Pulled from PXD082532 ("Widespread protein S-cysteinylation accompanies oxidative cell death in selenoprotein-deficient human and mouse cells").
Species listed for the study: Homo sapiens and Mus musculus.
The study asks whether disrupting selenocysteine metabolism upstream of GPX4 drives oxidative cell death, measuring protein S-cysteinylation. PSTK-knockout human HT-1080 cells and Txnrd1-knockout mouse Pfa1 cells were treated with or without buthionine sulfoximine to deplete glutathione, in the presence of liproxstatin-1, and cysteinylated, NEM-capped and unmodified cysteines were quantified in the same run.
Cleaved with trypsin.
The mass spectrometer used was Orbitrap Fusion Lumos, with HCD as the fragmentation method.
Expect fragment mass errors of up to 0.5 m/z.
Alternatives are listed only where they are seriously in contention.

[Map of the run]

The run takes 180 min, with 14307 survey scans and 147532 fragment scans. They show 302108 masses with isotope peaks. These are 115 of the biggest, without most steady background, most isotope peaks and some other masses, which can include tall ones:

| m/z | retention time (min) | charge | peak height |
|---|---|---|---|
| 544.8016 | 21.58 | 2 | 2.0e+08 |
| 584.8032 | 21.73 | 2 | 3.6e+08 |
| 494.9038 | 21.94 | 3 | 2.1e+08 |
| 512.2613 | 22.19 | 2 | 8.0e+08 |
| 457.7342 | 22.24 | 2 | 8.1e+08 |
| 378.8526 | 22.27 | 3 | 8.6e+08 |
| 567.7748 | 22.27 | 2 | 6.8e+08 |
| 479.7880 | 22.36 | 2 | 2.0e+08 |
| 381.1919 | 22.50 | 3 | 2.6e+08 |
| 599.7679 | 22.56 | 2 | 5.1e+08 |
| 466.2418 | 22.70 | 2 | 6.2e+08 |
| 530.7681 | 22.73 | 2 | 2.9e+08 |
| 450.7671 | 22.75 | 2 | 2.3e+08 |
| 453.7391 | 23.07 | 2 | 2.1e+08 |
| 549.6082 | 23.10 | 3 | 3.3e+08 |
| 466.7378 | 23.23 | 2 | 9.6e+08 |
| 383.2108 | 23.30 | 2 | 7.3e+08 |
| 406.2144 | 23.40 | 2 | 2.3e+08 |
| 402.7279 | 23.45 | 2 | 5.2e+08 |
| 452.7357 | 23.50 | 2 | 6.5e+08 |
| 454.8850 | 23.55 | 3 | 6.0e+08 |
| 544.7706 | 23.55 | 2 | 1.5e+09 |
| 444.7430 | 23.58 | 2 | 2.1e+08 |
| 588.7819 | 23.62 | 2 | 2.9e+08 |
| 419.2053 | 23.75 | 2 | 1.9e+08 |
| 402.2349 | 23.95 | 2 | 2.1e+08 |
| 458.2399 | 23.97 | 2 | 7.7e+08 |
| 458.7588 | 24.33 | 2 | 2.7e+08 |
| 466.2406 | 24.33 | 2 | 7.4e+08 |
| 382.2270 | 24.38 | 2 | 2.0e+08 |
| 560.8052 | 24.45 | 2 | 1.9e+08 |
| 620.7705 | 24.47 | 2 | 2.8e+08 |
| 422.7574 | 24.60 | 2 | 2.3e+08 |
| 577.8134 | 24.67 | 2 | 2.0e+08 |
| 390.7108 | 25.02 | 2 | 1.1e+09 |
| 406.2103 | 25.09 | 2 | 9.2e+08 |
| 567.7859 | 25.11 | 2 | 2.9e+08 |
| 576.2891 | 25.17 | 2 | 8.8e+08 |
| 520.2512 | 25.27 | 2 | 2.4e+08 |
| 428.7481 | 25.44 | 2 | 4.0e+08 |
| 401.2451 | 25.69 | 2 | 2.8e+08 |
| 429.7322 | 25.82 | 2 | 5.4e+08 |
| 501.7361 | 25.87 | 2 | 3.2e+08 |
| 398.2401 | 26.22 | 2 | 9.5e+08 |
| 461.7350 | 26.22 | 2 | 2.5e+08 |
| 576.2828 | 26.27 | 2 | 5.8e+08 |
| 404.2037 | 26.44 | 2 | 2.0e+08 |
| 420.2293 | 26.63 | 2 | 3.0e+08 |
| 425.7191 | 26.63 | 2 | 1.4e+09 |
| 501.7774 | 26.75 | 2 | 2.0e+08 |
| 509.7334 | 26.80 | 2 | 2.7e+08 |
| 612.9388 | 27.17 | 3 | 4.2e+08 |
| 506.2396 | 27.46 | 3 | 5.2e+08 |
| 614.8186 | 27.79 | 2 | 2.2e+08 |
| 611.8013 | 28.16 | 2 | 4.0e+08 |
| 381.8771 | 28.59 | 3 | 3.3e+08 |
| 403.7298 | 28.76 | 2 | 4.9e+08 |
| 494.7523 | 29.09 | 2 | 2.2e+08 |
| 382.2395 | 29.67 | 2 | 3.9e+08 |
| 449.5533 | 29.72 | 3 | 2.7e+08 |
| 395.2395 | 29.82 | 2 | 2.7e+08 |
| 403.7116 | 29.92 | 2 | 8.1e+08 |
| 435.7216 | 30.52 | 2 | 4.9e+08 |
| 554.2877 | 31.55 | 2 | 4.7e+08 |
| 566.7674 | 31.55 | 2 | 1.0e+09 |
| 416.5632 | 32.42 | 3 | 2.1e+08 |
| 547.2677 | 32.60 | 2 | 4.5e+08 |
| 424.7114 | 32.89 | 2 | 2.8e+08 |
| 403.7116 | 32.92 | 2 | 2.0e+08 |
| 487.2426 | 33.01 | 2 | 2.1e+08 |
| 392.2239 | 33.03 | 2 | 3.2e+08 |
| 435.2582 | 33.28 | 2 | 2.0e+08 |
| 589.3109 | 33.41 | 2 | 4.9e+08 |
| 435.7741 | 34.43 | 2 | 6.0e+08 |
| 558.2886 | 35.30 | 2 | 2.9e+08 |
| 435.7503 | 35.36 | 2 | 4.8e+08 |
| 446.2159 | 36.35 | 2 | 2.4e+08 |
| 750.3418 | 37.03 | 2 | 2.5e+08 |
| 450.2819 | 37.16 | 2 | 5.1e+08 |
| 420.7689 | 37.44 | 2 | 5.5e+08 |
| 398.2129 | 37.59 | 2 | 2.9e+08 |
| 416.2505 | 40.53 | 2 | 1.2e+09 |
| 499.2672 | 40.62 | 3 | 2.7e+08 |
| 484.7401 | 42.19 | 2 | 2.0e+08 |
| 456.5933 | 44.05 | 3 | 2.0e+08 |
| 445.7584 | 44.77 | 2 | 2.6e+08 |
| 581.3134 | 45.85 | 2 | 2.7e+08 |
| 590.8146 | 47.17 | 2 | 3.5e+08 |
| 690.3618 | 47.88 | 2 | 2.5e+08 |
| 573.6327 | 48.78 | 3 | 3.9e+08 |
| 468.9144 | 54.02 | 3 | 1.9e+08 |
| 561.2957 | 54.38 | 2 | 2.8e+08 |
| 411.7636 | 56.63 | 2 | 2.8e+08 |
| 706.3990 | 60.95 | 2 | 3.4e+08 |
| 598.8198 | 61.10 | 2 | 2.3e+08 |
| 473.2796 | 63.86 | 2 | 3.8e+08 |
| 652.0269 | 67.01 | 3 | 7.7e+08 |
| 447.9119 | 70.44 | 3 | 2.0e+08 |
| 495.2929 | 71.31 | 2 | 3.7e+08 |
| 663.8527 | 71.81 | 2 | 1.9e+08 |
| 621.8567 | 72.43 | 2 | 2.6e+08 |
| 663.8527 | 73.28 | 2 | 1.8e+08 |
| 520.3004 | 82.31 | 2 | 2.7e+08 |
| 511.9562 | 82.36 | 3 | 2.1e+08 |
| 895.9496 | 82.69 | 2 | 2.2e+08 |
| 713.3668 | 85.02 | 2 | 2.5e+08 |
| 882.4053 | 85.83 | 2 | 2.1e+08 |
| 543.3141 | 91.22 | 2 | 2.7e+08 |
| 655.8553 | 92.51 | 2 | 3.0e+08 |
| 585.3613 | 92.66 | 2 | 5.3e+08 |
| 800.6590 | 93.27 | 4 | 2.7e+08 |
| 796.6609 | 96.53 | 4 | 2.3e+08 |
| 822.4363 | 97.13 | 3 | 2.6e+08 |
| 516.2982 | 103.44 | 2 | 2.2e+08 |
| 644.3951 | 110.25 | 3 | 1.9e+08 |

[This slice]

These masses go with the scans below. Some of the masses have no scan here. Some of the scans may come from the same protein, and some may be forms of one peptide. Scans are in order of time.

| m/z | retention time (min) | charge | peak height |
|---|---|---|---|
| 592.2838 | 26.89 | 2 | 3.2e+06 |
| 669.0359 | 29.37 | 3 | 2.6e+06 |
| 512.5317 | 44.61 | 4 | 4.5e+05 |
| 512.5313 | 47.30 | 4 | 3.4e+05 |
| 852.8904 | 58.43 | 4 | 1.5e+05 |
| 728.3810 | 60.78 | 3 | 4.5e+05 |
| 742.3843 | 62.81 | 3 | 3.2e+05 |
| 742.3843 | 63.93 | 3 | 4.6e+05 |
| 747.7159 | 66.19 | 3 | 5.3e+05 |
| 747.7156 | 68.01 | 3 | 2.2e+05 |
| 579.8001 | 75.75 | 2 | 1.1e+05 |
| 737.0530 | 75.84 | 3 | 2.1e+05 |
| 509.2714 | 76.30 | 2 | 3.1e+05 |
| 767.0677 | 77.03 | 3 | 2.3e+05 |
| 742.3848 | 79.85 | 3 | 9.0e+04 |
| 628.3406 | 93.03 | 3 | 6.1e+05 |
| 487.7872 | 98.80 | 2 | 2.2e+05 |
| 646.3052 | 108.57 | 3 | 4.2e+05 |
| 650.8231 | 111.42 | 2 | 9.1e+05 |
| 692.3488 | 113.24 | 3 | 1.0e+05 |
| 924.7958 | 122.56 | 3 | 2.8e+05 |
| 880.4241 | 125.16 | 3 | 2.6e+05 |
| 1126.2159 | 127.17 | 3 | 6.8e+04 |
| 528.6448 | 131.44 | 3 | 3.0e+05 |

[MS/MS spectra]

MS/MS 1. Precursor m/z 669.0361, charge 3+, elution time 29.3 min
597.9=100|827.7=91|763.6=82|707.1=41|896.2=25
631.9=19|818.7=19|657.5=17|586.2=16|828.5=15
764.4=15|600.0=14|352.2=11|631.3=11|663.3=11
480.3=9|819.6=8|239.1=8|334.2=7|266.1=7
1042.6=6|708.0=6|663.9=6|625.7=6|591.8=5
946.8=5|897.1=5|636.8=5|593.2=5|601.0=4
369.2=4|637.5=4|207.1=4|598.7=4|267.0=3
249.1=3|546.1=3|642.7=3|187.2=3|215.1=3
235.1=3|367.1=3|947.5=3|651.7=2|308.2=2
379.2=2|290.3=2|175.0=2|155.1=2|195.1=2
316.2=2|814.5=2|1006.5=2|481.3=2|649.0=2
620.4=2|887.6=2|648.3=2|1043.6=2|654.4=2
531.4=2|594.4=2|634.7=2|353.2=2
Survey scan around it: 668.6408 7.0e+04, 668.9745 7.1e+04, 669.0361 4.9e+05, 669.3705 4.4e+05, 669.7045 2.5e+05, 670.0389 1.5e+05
Putative peptide: ITHQIVDRPGQQTSVIGR 99%
Annotation:
- 175.0: y1
- 187.2: a2
- 266.1: y5^2+
- 334.2: b3-H2O
- 352.2: b3
- 353.2: b3 M+1
- 480.3: b4
- 481.3: b4 M+1
- 586.2: b16-H2O^3+
- 593.2: b5
- 594.4: b5 M+1
- 597.9: y16^3+
- 600.0: y11^2+
- 657.5: y12^2+
- 663.3: precursor-H2O^3+
- 707.1: y13^2+
- 763.6: y14^2+
- 818.7: y15-H2O^2+
- 827.7: y15^2+
- 896.2: y16^2+
- 946.8: y17^2+

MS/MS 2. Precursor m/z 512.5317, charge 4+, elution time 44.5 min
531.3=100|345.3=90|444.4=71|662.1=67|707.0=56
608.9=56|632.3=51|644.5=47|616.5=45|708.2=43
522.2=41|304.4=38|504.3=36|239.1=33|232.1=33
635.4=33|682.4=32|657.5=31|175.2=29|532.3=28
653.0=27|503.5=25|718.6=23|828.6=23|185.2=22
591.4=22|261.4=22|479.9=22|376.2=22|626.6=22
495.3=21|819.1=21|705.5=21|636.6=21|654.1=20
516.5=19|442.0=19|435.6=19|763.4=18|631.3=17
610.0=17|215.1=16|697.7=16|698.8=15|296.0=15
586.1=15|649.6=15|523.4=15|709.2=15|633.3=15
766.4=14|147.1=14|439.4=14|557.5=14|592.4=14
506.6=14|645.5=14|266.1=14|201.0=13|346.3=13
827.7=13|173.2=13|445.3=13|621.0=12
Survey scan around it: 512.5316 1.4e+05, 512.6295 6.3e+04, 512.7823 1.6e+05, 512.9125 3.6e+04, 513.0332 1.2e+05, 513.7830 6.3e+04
Compared with scan 1, this peptide measures about 42.01 Da heavier. Recurring here: that scan's y1, y12^2+, y13^2+, y14^2+ and y15^2+. Shifted by that mass: that scan's b5 to 635.4.
Putative peptide: (ac)-ITHQIVDRPGQQTSVIGR 85%
Annotation:
- 173.2: y3^2+
- 175.2: y1
- 215.1: y2-NH3
- 232.1: y2
- 239.1: b2-H2O
- 345.3: y3
- 376.2: b3-H2O
- 444.4: y4
- 445.3: y4 M+1
- 522.2: b4 or y10^2+
- 531.3: y5
- 532.3: y5 M+1
- 632.3: y6
- 633.3: y6 M+1
- 635.4: b5
- 644.5: b11^2+
- 657.5: y12^2+
- 707.0: y13^2+
- 763.4: y14^2+
- 827.7: y15^2+

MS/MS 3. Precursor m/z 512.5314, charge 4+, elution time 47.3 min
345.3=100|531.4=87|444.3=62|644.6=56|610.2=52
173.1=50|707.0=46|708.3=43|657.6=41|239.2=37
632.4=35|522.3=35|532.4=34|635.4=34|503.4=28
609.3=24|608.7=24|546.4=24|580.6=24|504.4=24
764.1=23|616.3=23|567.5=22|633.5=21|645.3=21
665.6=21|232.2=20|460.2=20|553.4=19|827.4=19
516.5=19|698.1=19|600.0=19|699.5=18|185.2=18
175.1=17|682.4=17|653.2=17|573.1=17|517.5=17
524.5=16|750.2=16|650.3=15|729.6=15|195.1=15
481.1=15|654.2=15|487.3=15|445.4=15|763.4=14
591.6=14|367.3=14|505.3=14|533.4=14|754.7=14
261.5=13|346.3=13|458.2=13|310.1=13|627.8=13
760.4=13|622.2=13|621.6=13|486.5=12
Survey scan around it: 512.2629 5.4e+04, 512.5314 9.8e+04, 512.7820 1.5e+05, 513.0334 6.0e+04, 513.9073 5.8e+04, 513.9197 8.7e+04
The same precursor as scan 2, but 3 min later. Shared peaks include that scan's y3^2+, y4, y5, y6, y12^2+, y13^2+, y14^2+ and y15^2+.
Putative peptide: (ac)-ITHQIVDRPGQQTSVIGR 80%
Annotation:
- 173.1: y3^2+
- 175.1: y1
- 232.2: y2
- 239.2: b2-H2O
- 345.3: y3
- 444.3: y4
- 445.4: y4 M+1
- 522.3: b4
- 531.4: y5
- 532.4: y5 M+1
- 580.6: b10^2+
- 600.0: y11^2+
- 632.4: y6
- 635.4: b5
- 644.6: b11^2+
- 657.6: y12^2+
- 707.0: y13^2+
- 708.3: b12^2+
- 760.4: y7
- 763.4: y14^2+
- 827.4: y15^2+

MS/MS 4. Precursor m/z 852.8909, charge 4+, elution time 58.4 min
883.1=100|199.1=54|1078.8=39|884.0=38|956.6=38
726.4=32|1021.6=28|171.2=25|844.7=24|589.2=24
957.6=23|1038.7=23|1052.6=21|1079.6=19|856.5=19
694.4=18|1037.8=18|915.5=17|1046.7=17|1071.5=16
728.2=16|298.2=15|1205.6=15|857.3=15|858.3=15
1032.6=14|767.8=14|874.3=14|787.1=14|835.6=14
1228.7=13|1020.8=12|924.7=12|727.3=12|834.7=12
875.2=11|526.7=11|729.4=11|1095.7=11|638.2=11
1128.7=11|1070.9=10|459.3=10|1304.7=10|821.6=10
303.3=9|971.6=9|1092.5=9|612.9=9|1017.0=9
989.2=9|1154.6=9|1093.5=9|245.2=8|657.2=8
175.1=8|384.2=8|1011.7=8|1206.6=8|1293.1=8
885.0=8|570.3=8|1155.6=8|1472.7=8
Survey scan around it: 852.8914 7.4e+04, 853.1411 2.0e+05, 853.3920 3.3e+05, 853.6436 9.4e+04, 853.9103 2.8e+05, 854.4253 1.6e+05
Putative peptide: VVVPATEEEAEVDEFPTDGEM(ox)SAQEEDRRK 90%
Annotation:
- 171.2: a2
- 199.1: b2
- 298.2: b3
- 303.3: y2
- 459.3: y3
- 589.2: y15^3+
- 638.2: y16^3+
- 726.4: y12^2+
- 883.1: y15^2+
- 956.6: y16^2+
- 1020.8: y17^2+
- 1070.9: y28^3+
- 1078.8: y18^2+
- 1154.6: b11
- 1155.6: b11 M+1
- 1293.1: y22^2+

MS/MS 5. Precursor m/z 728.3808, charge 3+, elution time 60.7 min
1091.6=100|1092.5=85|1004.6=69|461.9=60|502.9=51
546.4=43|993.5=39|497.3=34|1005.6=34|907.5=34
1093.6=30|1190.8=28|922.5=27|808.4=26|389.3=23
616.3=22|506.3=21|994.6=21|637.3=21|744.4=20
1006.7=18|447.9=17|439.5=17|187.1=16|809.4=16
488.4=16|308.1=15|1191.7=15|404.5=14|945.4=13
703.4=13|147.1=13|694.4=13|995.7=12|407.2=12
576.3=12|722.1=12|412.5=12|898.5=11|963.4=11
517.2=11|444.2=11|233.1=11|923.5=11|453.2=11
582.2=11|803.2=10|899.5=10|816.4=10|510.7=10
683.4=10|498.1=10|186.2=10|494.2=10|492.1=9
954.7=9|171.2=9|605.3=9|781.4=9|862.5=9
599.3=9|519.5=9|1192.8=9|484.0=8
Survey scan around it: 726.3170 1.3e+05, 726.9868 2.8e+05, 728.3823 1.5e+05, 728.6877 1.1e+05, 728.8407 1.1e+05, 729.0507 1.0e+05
Putative peptide: LGHVVMGNNAVSPYQQVIEK 99%
Annotation:
- 147.1: y1
- 171.2: b2
- 308.1: b3
- 389.3: y3
- 407.2: b4
- 461.9: b9^2+
- 488.4: y4 or b10-H2O^2+
- 497.3: b10^2+
- 502.9: y8^2+
- 506.3: b5
- 546.4: y9^2+
- 616.3: y5
- 637.3: b6
- 694.4: b7
- 744.4: y6
- 808.4: b8
- 809.4: b8 M+1
- 907.5: y7
- 922.5: b9
- 923.5: b9 M+1
- 954.7: b18^2+
- 993.5: b10
- 994.6: b10 M+1
- 1004.6: y8
- 1005.6: y8 M+1
- 1091.6: y9
- 1190.8: y10
- 1191.7: y10 M+1

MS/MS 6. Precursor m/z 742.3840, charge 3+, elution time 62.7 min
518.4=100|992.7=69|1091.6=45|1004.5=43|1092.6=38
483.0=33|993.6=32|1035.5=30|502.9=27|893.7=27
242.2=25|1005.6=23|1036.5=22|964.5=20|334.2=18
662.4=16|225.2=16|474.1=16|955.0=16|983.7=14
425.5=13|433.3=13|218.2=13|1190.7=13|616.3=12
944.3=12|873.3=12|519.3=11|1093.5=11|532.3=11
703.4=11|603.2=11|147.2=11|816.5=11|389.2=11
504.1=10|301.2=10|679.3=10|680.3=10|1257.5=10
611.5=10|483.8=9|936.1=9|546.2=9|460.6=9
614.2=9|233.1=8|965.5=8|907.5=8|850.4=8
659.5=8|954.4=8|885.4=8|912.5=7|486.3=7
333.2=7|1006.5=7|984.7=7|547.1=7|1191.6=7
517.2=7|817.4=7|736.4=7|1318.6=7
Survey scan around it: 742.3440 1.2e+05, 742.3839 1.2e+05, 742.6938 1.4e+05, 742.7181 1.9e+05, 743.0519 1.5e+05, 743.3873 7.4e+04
Compared with scan 5, this peptide measures about 42.01 Da heavier. The peaks in common include that scan's y3, y5, y7, y8, y8^2+, y9, y9^2+ and y10. Shifted by that mass, divided by the ion's charge: scan 5's b6 to 679.3, b7 to 736.4, b8 to 850.4, b9 to 964.5, b9^2+ to 483.0.
Putative peptide: (+26)-LGHVVM(ox)GNNAVSPYQQVIEK 75%
Annotation:
- 147.2: y1
- 334.2: b3
- 389.2: y3
- 433.3: b4
- 483.0: b9^2+
- 502.9: y8^2+
- 518.4: b10^2+
- 532.3: b5
- 546.2: y9^2+
- 611.5: b12^2+
- 616.3: y5
- 679.3: b6
- 736.4: b7
- 850.4: b8
- 907.5: y7
- 964.5: b9
- 965.5: b9 M+1
- 1004.5: y8
- 1005.6: y8 M+1
- 1035.5: b10
- 1036.5: b10 M+1
- 1091.6: y9
- 1092.6: y9 M+1
- 1190.7: y10
- 1191.6: y10 M+1
- 1318.6: b13

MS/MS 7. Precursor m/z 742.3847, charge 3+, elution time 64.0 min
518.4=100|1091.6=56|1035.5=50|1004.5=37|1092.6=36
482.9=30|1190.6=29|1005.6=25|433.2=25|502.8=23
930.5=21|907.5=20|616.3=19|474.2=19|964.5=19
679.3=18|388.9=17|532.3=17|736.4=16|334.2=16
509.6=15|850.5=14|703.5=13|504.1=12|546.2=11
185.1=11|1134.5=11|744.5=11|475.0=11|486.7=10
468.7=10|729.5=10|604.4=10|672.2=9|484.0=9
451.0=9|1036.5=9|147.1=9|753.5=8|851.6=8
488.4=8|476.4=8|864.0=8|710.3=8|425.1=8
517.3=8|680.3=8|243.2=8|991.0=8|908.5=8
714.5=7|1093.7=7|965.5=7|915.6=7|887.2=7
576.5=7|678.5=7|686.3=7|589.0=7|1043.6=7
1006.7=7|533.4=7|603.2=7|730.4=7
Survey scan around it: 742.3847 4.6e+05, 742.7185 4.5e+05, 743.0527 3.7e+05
Against scan 5, the neutral mass is about 42.01 Da heavier. Recurring here: scan 5's y1, y5, y6, y7, y8, y8^2+, y9 and y10. Shifted by that mass, divided by the ion's charge: that scan's b6 to 679.3, b7 to 736.4, b8 to 850.5, b9 to 964.5, b9^2+ to 482.9.
Putative peptide: (+26)-LGHVVM(ox)GNNAVSPYQQVIEK 80%
Annotation:
- 147.1: y1
- 334.2: b3
- 433.2: b4
- 482.9: b9^2+
- 488.4: y4
- 502.8: y8^2+
- 518.4: b10^2+
- 532.3: b5
- 533.4: b5 M+1
- 616.3: y5
- 679.3: b6
- 680.3: b6 M+1
- 736.4: b7
- 744.5: y6
- 850.5: b8
- 851.6: b8 M+1
- 907.5: y7
- 908.5: y7 M+1
- 964.5: b9
- 965.5: b9 M+1
- 1004.5: y8
- 1005.6: y8 M+1
- 1035.5: b10
- 1036.5: b10 M+1
- 1043.6: y19^2+
- 1091.6: y9
- 1092.6: y9 M+1
- 1134.5: b11
- 1190.6: y10

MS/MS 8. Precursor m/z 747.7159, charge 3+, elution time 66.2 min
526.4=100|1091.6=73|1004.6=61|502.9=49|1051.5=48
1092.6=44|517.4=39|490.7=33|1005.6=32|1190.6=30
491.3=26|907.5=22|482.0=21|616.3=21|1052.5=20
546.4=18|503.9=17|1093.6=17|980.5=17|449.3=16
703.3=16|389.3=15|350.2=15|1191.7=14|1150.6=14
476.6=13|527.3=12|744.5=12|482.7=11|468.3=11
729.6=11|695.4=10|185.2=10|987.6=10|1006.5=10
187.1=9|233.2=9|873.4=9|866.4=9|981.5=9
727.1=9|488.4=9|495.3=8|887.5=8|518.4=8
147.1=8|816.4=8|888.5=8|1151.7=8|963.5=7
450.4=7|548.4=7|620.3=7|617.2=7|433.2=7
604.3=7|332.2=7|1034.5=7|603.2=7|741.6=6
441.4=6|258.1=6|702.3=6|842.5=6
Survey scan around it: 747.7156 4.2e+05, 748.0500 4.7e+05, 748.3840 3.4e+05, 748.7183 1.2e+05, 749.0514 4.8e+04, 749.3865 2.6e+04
Putative peptide: (ac)-LGHVVM(ox)GNNAVSPYQQVIEK 35%
Annotation:
- 147.1: y1
- 185.2: a2
- 258.1: y2-H2O
- 332.2: b3-H2O
- 350.2: b3
- 389.3: y3
- 449.3: b4
- 488.4: y4
- 490.7: b9^2+
- 502.9: y8^2+
- 517.4: b10-H2O^2+
- 526.4: b10^2+
- 546.4: y9^2+
- 548.4: b5
- 616.3: y5
- 617.2: y5 M+1
- 695.4: b6
- 744.5: y6
- 866.4: b8
- 907.5: y7
- 963.5: b9-NH3
- 980.5: b9
- 981.5: b9 M+1
- 987.6: y8-NH3
- 1004.6: y8
- 1005.6: y8 M+1
- 1051.5: b10
- 1052.5: b10 M+1
- 1091.6: y9
- 1092.6: y9 M+1
- 1150.6: b11
- 1151.7: b11 M+1
- 1190.6: y10
- 1191.7: y10 M+1

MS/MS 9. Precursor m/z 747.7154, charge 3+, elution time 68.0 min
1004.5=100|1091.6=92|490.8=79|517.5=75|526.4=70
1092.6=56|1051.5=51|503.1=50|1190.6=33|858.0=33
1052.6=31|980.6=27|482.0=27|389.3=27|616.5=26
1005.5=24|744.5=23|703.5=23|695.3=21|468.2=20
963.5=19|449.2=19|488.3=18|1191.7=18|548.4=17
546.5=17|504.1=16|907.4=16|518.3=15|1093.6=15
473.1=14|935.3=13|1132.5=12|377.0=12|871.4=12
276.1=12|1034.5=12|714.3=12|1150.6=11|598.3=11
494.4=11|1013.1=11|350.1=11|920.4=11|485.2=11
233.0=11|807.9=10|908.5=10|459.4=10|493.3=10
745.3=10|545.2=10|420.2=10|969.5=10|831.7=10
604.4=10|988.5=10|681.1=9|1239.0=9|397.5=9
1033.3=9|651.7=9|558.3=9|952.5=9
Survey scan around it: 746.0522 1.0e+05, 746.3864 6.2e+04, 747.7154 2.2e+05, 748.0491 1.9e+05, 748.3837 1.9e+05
Compared with scan 5, the neutral mass is about 58.00 Da heavier. Shared peaks include scan 5's y5, y6, y7, y8, y8^2+, y9, y9^2+ and y10. Shifted by that mass, divided by the ion's charge: that scan's b6 to 695.3, b9 to 980.6, b9^2+ to 490.8, b10 to 1051.5, b10^2+ to 526.4.
Putative peptide: (ac)-LGHVVM(ox)GNNAVSPYQQVIEK 80%
Annotation:
- 276.1: y2
- 377.0: b7^2+
- 389.3: y3
- 449.2: b4
- 488.3: y4
- 490.8: b9^2+
- 503.1: y8^2+
- 517.5: b10-H2O^2+
- 526.4: b10^2+
- 546.5: y9^2+
- 548.4: b5
- 616.5: y5
- 695.3: b6
- 744.5: y6
- 745.3: y6 M+1
- 907.4: y7
- 908.5: y7 M+1
- 952.5: a9
- 980.6: b9
- 1004.5: y8
- 1005.5: y8 M+1
- 1051.5: b10
- 1052.6: b10 M+1
- 1091.6: y9
- 1092.6: y9 M+1
- 1150.6: b11
- 1190.6: y10
- 1191.7: y10 M+1

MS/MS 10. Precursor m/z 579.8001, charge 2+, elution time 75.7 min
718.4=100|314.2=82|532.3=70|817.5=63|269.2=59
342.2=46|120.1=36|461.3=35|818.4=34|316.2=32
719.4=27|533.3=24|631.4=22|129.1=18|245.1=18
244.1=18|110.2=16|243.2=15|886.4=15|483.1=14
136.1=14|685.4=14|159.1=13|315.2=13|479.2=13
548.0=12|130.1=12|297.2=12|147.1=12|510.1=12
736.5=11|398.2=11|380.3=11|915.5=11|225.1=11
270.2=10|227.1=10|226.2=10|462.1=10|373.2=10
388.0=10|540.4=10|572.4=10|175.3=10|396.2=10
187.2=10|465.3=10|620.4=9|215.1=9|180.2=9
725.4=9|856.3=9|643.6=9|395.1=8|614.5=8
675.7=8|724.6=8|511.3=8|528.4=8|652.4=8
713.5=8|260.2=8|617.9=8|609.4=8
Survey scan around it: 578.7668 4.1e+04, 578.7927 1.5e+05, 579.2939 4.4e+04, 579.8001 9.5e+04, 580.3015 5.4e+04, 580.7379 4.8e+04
Putative peptide: C(nem)IVSVAGGATR 99%
Annotation:
- 175.3: y1
- 314.2: a2
- 316.2: y7^2+
- 342.2: b2
- 461.3: y5
- 528.4: b4
- 532.3: y6
- 533.3: y6 M+1
- 609.4: b5-H2O
- 631.4: y7
- 718.4: y8
- 719.4: y8 M+1
- 817.5: y9
- 818.4: y9 M+1

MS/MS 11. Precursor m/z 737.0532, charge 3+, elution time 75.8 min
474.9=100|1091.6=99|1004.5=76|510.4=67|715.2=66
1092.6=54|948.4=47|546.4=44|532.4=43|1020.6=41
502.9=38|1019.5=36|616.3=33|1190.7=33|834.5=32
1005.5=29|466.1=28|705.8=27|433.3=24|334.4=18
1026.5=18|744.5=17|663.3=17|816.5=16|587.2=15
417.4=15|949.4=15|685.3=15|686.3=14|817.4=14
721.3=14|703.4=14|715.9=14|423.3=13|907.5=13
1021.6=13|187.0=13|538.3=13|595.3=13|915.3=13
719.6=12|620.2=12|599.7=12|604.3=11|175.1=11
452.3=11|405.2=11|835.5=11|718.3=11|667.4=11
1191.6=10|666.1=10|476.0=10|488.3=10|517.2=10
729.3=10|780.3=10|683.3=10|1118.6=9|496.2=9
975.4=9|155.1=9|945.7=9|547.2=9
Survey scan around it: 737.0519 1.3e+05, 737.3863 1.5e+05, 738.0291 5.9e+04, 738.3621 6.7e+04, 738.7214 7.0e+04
Relative to scan 5, the neutral mass is about 26.02 Da heavier. The peaks in common include scan 5's y5, y6, y7, y8, y8^2+, y9, y9^2+ and y10. Moved by the same mass: that scan's b4 to 433.3, b5 to 532.4, b6 to 663.3, b8 to 834.5, b9 to 948.4.
Putative peptide: (+26)-LGHVVMGNNAVSPYQQVIEK 70%
Annotation:
- 433.3: b4
- 474.9: b9^2+
- 488.3: y4
- 502.9: y8^2+
- 510.4: b10^2+
- 532.4: b5
- 546.4: y9^2+
- 616.3: y5
- 663.3: b6
- 744.5: y6
- 816.5: b8-H2O
- 834.5: b8
- 835.5: b8 M+1
- 907.5: y7
- 948.4: b9
- 949.4: b9 M+1
- 1004.5: y8
- 1005.5: y8 M+1
- 1019.5: b10
- 1091.6: y9
- 1092.6: y9 M+1
- 1118.6: b11
- 1190.7: y10
- 1191.6: y10 M+1

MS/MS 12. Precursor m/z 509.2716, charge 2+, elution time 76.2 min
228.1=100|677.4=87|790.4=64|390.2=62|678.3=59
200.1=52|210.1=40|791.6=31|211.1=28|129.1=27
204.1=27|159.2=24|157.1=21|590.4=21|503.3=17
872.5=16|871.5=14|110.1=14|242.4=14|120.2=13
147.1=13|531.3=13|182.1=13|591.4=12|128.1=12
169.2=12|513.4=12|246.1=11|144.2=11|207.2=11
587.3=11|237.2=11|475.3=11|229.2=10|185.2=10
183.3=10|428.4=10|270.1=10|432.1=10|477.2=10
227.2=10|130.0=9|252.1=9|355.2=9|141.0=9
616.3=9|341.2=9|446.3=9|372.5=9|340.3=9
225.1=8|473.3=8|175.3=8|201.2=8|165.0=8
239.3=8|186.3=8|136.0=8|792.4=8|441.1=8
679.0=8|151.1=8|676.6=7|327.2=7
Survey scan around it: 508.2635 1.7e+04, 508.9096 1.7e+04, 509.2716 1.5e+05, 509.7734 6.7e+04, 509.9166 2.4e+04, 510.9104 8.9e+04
Putative peptide: (ac)-NALSSLWGK 85%
Annotation:
- 129.1: a1 or y1-H2O
- 147.1: y1
- 157.1: b1
- 159.2: imm(W)
- 200.1: a2
- 204.1: y2
- 210.1: b2-H2O
- 228.1: b2
- 341.2: b3
- 390.2: y3
- 503.3: y4
- 590.4: y5
- 677.4: y6
- 790.4: y7
- 791.6: y7 M+1
- 871.5: b8

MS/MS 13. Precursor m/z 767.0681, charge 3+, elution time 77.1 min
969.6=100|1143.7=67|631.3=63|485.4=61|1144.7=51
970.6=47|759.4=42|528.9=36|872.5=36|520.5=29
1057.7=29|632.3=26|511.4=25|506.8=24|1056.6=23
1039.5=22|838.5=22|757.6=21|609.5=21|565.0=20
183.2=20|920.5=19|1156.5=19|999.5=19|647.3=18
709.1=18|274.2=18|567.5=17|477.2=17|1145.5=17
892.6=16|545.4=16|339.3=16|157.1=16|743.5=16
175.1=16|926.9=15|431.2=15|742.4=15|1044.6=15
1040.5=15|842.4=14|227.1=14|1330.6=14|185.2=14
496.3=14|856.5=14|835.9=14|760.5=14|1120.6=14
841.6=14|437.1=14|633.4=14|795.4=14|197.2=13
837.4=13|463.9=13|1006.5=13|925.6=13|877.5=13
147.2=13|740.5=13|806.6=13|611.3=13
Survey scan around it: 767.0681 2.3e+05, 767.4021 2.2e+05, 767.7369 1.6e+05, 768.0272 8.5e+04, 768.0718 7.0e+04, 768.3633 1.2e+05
Putative peptide: (ac)-LKETIDNNSVSSPLQSLQQR 55%
Annotation:
- 157.1: y1-H2O
- 175.1: y1
- 431.2: y3
- 485.4: y8^2+
- 496.3: b4-H2O
- 528.9: y9^2+
- 609.5: b5-H2O
- 631.3: y5
- 632.3: y5 M+1
- 742.4: b6
- 759.4: y6
- 760.5: y6 M+1
- 837.4: y15^2+
- 838.5: b7-H2O
- 856.5: b7
- 872.5: y7
- 969.6: y8
- 1056.6: y9
- 1057.7: b9
- 1143.7: y10
- 1144.7: y10 M+1
- 1156.5: b10
- 1330.6: b12

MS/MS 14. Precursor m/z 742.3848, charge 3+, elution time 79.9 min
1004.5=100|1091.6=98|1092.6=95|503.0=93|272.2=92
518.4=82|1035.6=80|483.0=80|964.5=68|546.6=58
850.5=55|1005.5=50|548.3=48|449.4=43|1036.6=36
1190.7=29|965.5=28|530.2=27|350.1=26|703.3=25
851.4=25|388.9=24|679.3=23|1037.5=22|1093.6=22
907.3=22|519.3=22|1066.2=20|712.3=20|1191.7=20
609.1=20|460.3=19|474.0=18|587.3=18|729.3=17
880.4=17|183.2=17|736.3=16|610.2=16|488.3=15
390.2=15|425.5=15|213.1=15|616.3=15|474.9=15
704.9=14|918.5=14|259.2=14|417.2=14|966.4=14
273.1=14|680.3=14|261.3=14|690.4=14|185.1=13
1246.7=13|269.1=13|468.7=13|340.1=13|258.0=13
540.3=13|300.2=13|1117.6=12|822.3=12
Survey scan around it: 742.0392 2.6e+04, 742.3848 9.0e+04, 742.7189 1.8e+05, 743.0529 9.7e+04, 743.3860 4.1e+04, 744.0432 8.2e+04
Against scan 5, this peptide measures about 42.01 Da heavier. Recurring here: scan 5's y5, y7, y8, y8^2+, y9, y9^2+ and y10. Shifted by that mass: that scan's b2 to 213.1, b3 to 350.1, b4 to 449.4, b5 to 548.3, b6 to 679.3.
Putative peptide: (ac)-LGHVVMGNNAVSPYQQVIEK 85%
Annotation:
- 185.1: a2
- 213.1: b2
- 259.2: y2-NH3
- 340.1: b6^2+
- 350.1: b3
- 449.4: b4
- 483.0: b9^2+
- 488.3: y4
- 503.0: y8^2+
- 518.4: b10^2+
- 546.6: y9^2+
- 548.3: b5
- 616.3: y5
- 679.3: b6
- 736.3: b7
- 850.5: b8
- 851.4: b8 M+1
- 907.3: y7
- 964.5: b9
- 965.5: b9 M+1
- 1004.5: y8
- 1005.5: y8 M+1
- 1035.6: y19^2+ or b10
- 1091.6: y9
- 1190.7: y10
- 1191.7: y10 M+1

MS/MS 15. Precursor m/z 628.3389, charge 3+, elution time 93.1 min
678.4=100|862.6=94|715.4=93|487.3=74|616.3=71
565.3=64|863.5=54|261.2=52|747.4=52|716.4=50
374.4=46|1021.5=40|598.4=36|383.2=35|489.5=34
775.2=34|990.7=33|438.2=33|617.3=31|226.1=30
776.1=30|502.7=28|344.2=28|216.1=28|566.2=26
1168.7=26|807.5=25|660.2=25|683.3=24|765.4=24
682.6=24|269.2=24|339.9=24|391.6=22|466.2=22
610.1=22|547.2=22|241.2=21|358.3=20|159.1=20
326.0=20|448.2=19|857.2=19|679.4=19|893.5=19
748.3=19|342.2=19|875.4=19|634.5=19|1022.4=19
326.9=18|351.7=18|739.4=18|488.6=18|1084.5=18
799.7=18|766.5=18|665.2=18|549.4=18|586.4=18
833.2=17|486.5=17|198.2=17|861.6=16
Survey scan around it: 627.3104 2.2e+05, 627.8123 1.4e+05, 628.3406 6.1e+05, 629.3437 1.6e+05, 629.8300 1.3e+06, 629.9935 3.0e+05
Putative peptide: (ac)-TQHGVLSQQFVELINK 65%
Annotation:
- 261.2: y2
- 339.9: b6^2+
- 358.3: y6^2+
- 383.2: b7^2+
- 438.2: b8-H2O^2+ or a4
- 448.2: b4-H2O
- 466.2: b4
- 487.3: y4
- 547.2: b5-H2O
- 565.3: b5
- 566.2: b5 M+1
- 598.4: y5-H2O
- 616.3: y5
- 617.3: y5 M+1
- 634.5: b11^2+
- 678.4: b6
- 679.4: b6 M+1
- 715.4: y6
- 716.4: y6 M+1
- 747.4: b7-H2O
- 765.4: b7
- 861.6: y15-H2O^2+
- 862.6: y7
- 863.5: y7 M+1
- 875.4: b8-H2O
- 893.5: b8
- 990.7: y8
- 1021.5: b9
- 1022.4: b9 M+1
- 1168.7: b10

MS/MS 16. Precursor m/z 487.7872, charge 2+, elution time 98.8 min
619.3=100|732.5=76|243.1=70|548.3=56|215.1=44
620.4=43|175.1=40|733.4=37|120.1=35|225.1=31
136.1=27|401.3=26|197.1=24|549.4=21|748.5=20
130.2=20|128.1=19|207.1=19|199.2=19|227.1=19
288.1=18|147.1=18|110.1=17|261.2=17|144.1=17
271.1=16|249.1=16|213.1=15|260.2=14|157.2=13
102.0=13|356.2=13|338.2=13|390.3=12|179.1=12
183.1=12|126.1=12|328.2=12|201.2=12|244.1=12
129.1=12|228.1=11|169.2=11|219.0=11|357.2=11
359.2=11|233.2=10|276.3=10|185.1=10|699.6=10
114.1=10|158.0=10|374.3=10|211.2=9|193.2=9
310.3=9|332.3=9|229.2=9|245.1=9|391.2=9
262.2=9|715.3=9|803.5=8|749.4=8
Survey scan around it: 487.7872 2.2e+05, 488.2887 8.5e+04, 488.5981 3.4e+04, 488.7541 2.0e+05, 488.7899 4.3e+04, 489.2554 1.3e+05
Putative peptide: (ac)-EALAFIIR 85%
Annotation:
- 120.1: imm(F)
- 144.1: a1
- 175.1: y1
- 215.1: a2
- 225.1: b2-H2O
- 243.1: b2
- 288.1: y2
- 310.3: y5^2+
- 328.2: a3
- 338.2: b3-H2O
- 356.2: b3
- 401.3: y3
- 548.3: y4
- 549.4: y4 M+1
- 619.3: y5
- 620.4: y5 M+1
- 732.5: y6
- 733.4: y6 M+1
- 803.5: y7

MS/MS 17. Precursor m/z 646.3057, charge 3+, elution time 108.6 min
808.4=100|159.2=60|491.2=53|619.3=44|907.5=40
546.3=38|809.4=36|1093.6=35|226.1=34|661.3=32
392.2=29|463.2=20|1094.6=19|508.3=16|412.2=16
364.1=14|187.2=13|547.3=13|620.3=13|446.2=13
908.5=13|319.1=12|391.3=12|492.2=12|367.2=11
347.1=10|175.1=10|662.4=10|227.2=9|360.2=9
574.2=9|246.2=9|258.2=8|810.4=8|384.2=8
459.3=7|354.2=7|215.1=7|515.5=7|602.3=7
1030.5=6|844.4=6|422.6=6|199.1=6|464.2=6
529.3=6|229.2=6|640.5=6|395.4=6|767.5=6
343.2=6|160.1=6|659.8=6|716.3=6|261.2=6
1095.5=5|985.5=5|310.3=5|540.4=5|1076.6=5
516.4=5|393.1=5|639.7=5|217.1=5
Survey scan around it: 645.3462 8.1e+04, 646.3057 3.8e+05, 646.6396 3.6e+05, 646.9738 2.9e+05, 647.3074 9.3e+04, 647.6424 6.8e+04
Putative peptide: C(nem)YVQPQWVFDSVNAR 99%
Annotation:
- 159.2: imm(W)
- 175.1: y1
- 229.2: y2-NH3
- 246.2: y2
- 343.2: y3-NH3
- 360.2: y3
- 364.1: a2
- 392.2: b2
- 393.1: b2 M+1
- 459.3: y4
- 463.2: a3
- 491.2: b3
- 492.2: b3 M+1
- 529.3: y5-NH3
- 546.3: y5
- 619.3: b4
- 620.3: b4 M+1
- 659.8: y11^2+
- 661.3: y6
- 662.4: y6 M+1
- 716.3: b5
- 808.4: y7
- 809.4: y7 M+1
- 844.4: b6
- 907.5: y8
- 908.5: y8 M+1
- 1030.5: b7
- 1093.6: y9
- 1094.6: y9 M+1

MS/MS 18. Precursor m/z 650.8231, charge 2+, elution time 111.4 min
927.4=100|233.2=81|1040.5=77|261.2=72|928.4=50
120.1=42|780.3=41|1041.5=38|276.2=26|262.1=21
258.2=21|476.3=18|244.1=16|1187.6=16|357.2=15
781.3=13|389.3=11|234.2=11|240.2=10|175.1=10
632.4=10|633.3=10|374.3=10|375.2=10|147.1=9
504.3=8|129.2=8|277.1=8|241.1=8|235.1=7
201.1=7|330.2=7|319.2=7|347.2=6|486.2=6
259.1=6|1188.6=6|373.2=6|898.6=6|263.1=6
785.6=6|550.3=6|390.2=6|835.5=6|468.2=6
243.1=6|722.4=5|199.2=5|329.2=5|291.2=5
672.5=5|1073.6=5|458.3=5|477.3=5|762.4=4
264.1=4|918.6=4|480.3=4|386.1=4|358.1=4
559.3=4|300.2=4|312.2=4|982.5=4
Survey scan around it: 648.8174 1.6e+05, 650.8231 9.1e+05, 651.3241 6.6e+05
Putative peptide: LFIFETFC(nem)R 99%
Annotation:
- 120.1: imm(F)
- 175.1: y1
- 233.2: a2
- 243.1: b2-H2O
- 261.2: b2
- 374.3: b3
- 386.1: y2-NH3
- 504.3: b4-NH3
- 550.3: y3
- 632.4: b5-H2O
- 762.4: y5-H2O
- 780.3: y5
- 781.3: y5 M+1
- 898.6: b7
- 927.4: y6
- 928.4: y6 M+1
- 1040.5: y7
- 1041.5: y7 M+1
- 1187.6: y8
- 1188.6: y8 M+1

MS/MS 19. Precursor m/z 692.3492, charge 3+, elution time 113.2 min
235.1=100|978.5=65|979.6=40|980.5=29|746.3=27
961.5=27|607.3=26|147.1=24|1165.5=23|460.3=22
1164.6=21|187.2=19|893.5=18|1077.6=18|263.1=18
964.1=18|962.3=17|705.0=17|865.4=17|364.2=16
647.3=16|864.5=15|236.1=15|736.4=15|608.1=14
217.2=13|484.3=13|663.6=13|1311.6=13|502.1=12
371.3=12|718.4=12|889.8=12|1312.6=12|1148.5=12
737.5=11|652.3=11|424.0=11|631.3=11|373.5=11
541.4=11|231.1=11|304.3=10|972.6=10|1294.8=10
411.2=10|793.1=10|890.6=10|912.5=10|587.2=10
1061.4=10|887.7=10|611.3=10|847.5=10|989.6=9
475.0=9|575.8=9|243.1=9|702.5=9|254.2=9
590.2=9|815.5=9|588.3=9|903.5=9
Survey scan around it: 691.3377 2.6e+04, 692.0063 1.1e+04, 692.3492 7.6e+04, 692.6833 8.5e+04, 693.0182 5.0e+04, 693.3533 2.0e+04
Putative peptide: DFTEGTLFSVNQEFSLIK 99%
Annotation:
- 147.1: y1
- 187.2: y3^2+
- 235.1: a2
- 243.1: y2-NH3
- 263.1: b2
- 304.3: y5^2+
- 364.2: b3
- 460.3: y4
- 607.3: y5
- 718.4: y6-H2O
- 736.4: y6
- 746.3: b7-H2O
- 847.5: y7-NH3 or y15-H2O^2+
- 864.5: y7
- 961.5: y8-NH3
- 962.3: y8-NH3 M+1
- 978.5: y8
- 979.6: y8 M+1
- 1077.6: y9
- 1164.6: y10
- 1311.6: y11 or a12

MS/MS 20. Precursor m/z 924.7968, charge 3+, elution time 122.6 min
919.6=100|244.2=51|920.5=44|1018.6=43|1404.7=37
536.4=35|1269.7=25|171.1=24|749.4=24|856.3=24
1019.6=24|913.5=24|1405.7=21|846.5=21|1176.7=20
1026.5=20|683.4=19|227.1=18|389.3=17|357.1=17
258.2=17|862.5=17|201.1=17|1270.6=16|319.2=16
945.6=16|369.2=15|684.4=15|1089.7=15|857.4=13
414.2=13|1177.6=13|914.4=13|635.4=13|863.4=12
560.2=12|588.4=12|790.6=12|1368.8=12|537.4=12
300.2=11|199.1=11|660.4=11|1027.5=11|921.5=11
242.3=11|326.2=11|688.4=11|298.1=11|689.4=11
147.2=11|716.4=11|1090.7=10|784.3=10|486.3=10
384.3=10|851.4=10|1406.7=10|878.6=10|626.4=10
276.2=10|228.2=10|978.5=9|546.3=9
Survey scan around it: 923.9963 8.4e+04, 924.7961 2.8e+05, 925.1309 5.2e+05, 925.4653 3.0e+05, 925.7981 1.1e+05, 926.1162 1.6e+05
Putative peptide: AVENPTATEIQDVC(nem)SAVGLNVFLEK 99%
Annotation:
- 147.2: y1
- 171.1: b2
- 258.2: y2-H2O
- 276.2: y2
- 300.2: b3
- 389.3: y3
- 414.2: b4
- 536.4: y4
- 537.4: y4 M+1
- 626.4: b12-H2O^2+
- 635.4: y5
- 683.4: b7
- 749.4: y6
- 784.3: b8
- 862.5: y7
- 913.5: b9
- 914.4: b9 M+1
- 919.6: y8
- 920.5: y8 M+1
- 1018.6: y9
- 1019.6: y9 M+1
- 1026.5: b10
- 1027.5: b10 M+1
- 1089.7: y10
- 1090.7: y10 M+1
- 1176.7: y11
- 1177.6: y11 M+1
- 1269.7: b12
- 1270.6: b12 M+1
- 1404.7: y12
- 1405.7: y12 M+1

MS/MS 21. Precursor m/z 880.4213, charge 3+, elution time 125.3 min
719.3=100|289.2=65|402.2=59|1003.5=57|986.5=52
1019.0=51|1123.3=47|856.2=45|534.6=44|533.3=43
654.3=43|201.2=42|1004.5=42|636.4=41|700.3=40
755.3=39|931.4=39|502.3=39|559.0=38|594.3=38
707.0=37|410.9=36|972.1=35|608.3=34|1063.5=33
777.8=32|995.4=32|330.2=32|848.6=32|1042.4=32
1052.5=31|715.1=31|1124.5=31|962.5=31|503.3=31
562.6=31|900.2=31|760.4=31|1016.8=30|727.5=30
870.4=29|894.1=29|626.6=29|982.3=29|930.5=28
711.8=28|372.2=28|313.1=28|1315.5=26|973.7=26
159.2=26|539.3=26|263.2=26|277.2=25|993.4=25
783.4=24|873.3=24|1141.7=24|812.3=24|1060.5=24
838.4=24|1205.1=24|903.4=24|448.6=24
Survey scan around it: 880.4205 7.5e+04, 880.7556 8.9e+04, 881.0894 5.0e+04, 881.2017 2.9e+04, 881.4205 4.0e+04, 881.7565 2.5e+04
Putative peptide: ELHDIFTFLATEVEM(ox)QGEMINR 99%
Annotation:
- 289.2: y2
- 402.2: y3
- 502.3: b8^2+
- 533.3: y4
- 559.0: b9^2+
- 594.3: b10^2+
- 608.3: b5
- 719.3: y6
- 755.3: b6
- 838.4: b7-H2O
- 1003.5: b8
- 1004.5: b8 M+1
- 1016.8: y17^2+
- 1123.3: y9
- 1124.5: y9 M+1

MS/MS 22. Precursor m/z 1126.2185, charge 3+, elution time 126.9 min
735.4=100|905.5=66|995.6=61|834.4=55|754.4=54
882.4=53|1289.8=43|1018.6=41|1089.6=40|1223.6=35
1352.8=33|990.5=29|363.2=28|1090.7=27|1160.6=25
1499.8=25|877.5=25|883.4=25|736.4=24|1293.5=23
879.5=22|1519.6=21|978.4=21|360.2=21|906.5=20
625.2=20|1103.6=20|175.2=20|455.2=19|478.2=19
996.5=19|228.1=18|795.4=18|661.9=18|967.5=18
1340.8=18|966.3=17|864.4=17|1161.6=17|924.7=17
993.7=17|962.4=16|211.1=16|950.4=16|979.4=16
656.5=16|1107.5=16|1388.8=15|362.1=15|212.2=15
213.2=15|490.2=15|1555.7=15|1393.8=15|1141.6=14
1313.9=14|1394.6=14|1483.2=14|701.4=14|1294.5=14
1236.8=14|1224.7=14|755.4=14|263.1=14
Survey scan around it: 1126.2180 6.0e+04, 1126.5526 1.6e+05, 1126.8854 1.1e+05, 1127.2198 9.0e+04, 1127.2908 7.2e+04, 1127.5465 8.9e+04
Putative peptide: SLRDDYEVSC(nem)PELDQLVEAALAVPGVYGSR 99%
Annotation:
- 175.2: y1
- 455.2: b4-NH3
- 490.2: b8^2+
- 735.4: y7
- 736.4: y7 M+1
- 834.4: y8
- 879.5: b7
- 905.5: y9
- 906.5: y9 M+1
- 978.4: b8
- 979.4: b8 M+1
- 1018.6: y10
- 1089.6: y11
- 1090.7: y11 M+1
- 1160.6: y12
- 1161.6: y12 M+1
- 1236.8: b21^2+
- 1289.8: y13
- 1293.5: b10
- 1294.5: b10 M+1
- 1388.8: y14
- 1519.6: b12

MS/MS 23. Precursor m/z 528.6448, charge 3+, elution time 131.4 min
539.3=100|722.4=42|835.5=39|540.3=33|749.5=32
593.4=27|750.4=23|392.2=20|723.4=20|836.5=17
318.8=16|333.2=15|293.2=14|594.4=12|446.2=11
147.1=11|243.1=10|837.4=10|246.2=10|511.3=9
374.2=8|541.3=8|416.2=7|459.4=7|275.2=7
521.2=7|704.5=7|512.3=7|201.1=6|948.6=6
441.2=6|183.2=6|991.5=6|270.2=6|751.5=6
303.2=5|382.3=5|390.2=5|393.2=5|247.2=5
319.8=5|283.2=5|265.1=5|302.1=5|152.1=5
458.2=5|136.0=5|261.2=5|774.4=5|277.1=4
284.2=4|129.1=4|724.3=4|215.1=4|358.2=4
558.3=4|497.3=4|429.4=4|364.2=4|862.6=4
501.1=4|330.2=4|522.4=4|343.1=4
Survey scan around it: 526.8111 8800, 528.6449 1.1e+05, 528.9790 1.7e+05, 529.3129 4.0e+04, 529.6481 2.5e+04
Putative peptide: (ac)-HLVFPLLEFLSVK 80%
Annotation:
- 129.1: y1-H2O
- 147.1: y1
- 152.1: a1
- 246.2: y2
- 265.1: a2
- 275.2: b2-H2O
- 293.2: b2
- 318.8: b5^2+
- 333.2: y3
- 364.2: a3
- 374.2: b3-H2O
- 392.2: b3
- 393.2: b3 M+1
- 446.2: y4
- 511.3: a4
- 539.3: b4
- 540.3: b4 M+1
- 593.4: y5
- 594.4: y5 M+1
- 722.4: y6
- 723.4: y6 M+1
- 749.5: b6
- 835.5: y7
- 836.5: y7 M+1
- 862.6: b7
- 948.6: y8
- 991.5: b8

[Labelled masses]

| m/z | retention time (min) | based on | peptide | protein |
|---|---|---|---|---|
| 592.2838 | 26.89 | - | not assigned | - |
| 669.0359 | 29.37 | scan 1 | ITHQIVDRPGQQTSVIGR | PES1 |
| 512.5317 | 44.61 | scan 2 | (ac)-ITHQIVDRPGQQTSVIGR | PES1 |
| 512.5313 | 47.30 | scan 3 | (ac)-ITHQIVDRPGQQTSVIGR (uncertain) | PES1, if the peptide is right |
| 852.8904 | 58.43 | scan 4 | VVVPATEEEAEVDEFPTDGEM(ox)SAQEEDRRK | PES1 |
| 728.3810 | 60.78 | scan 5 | LGHVVMGNNAVSPYQQVIEK | EIF3E |
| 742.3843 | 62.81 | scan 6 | (+26)-LGHVVM(ox)GNNAVSPYQQVIEK (uncertain) | EIF3E, if the peptide is right |
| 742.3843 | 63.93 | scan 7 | (+26)-LGHVVM(ox)GNNAVSPYQQVIEK (uncertain) | EIF3E, if the peptide is right |
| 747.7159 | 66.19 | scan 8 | (ac)-LGHVVM(ox)GNNAVSPYQQVIEK (only a guess) | EIF3E, if the peptide is right |
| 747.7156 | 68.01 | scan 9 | (ac)-LGHVVM(ox)GNNAVSPYQQVIEK (uncertain) | EIF3E, if the peptide is right |
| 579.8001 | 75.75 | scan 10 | C(nem)IVSVAGGATR | RUSF1 |
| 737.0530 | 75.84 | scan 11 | (+26)-LGHVVMGNNAVSPYQQVIEK (uncertain) | EIF3E, if the peptide is right |
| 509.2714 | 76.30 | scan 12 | (ac)-NALSSLWGK | EIF3E |
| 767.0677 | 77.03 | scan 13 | (ac)-LKETIDNNSVSSPLQSLQQR (uncertain) | EIF3E, if the peptide is right |
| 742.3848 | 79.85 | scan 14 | (ac)-LGHVVMGNNAVSPYQQVIEK | EIF3E |
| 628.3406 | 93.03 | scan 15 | (ac)-TQHGVLSQQFVELINK (uncertain) | STX4, if the peptide is right |
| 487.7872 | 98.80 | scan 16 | (ac)-EALAFIIR | PES1 |
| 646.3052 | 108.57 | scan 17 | C(nem)YVQPQWVFDSVNAR | PES1 |
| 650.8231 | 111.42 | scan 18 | LFIFETFC(nem)R | EIF3E |
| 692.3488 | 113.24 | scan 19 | DFTEGTLFSVNQEFSLIK | CUL5 |
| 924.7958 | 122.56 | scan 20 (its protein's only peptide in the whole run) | AVENPTATEIQDVC(nem)SAVGLNVFLEK | SRP19 (rests on one peptide) |
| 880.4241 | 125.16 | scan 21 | ELHDIFTFLATEVEM(ox)QGEMINR | STX4 |
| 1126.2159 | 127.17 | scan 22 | SLRDDYEVSC(nem)PELDQLVEAALAVPGVYGSR | GALK1 |
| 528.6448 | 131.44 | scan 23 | (ac)-HLVFPLLEFLSVK (uncertain) | EIF3E, if the peptide is right |

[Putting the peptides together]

- Scans 1, 2, 4, 16 and 17: 4 peptides of Pescadillo homolog (PES1, O00541, Homo sapiens). These scans cover residues 286-315, 341-348 and 373-405 of its 588 residues. Scan 3 may belong here too.
- Scans 5, 12, 14 and 18: 3 peptides of Eukaryotic translation initiation factor 3 subunit E (EIF3E, P60228, Homo sapiens). These scans cover residues 164-172, 338-346 and 388-407 of its 445 residues. Scans 6, 7, 8, 9, 11, 13 and 23 may belong here too.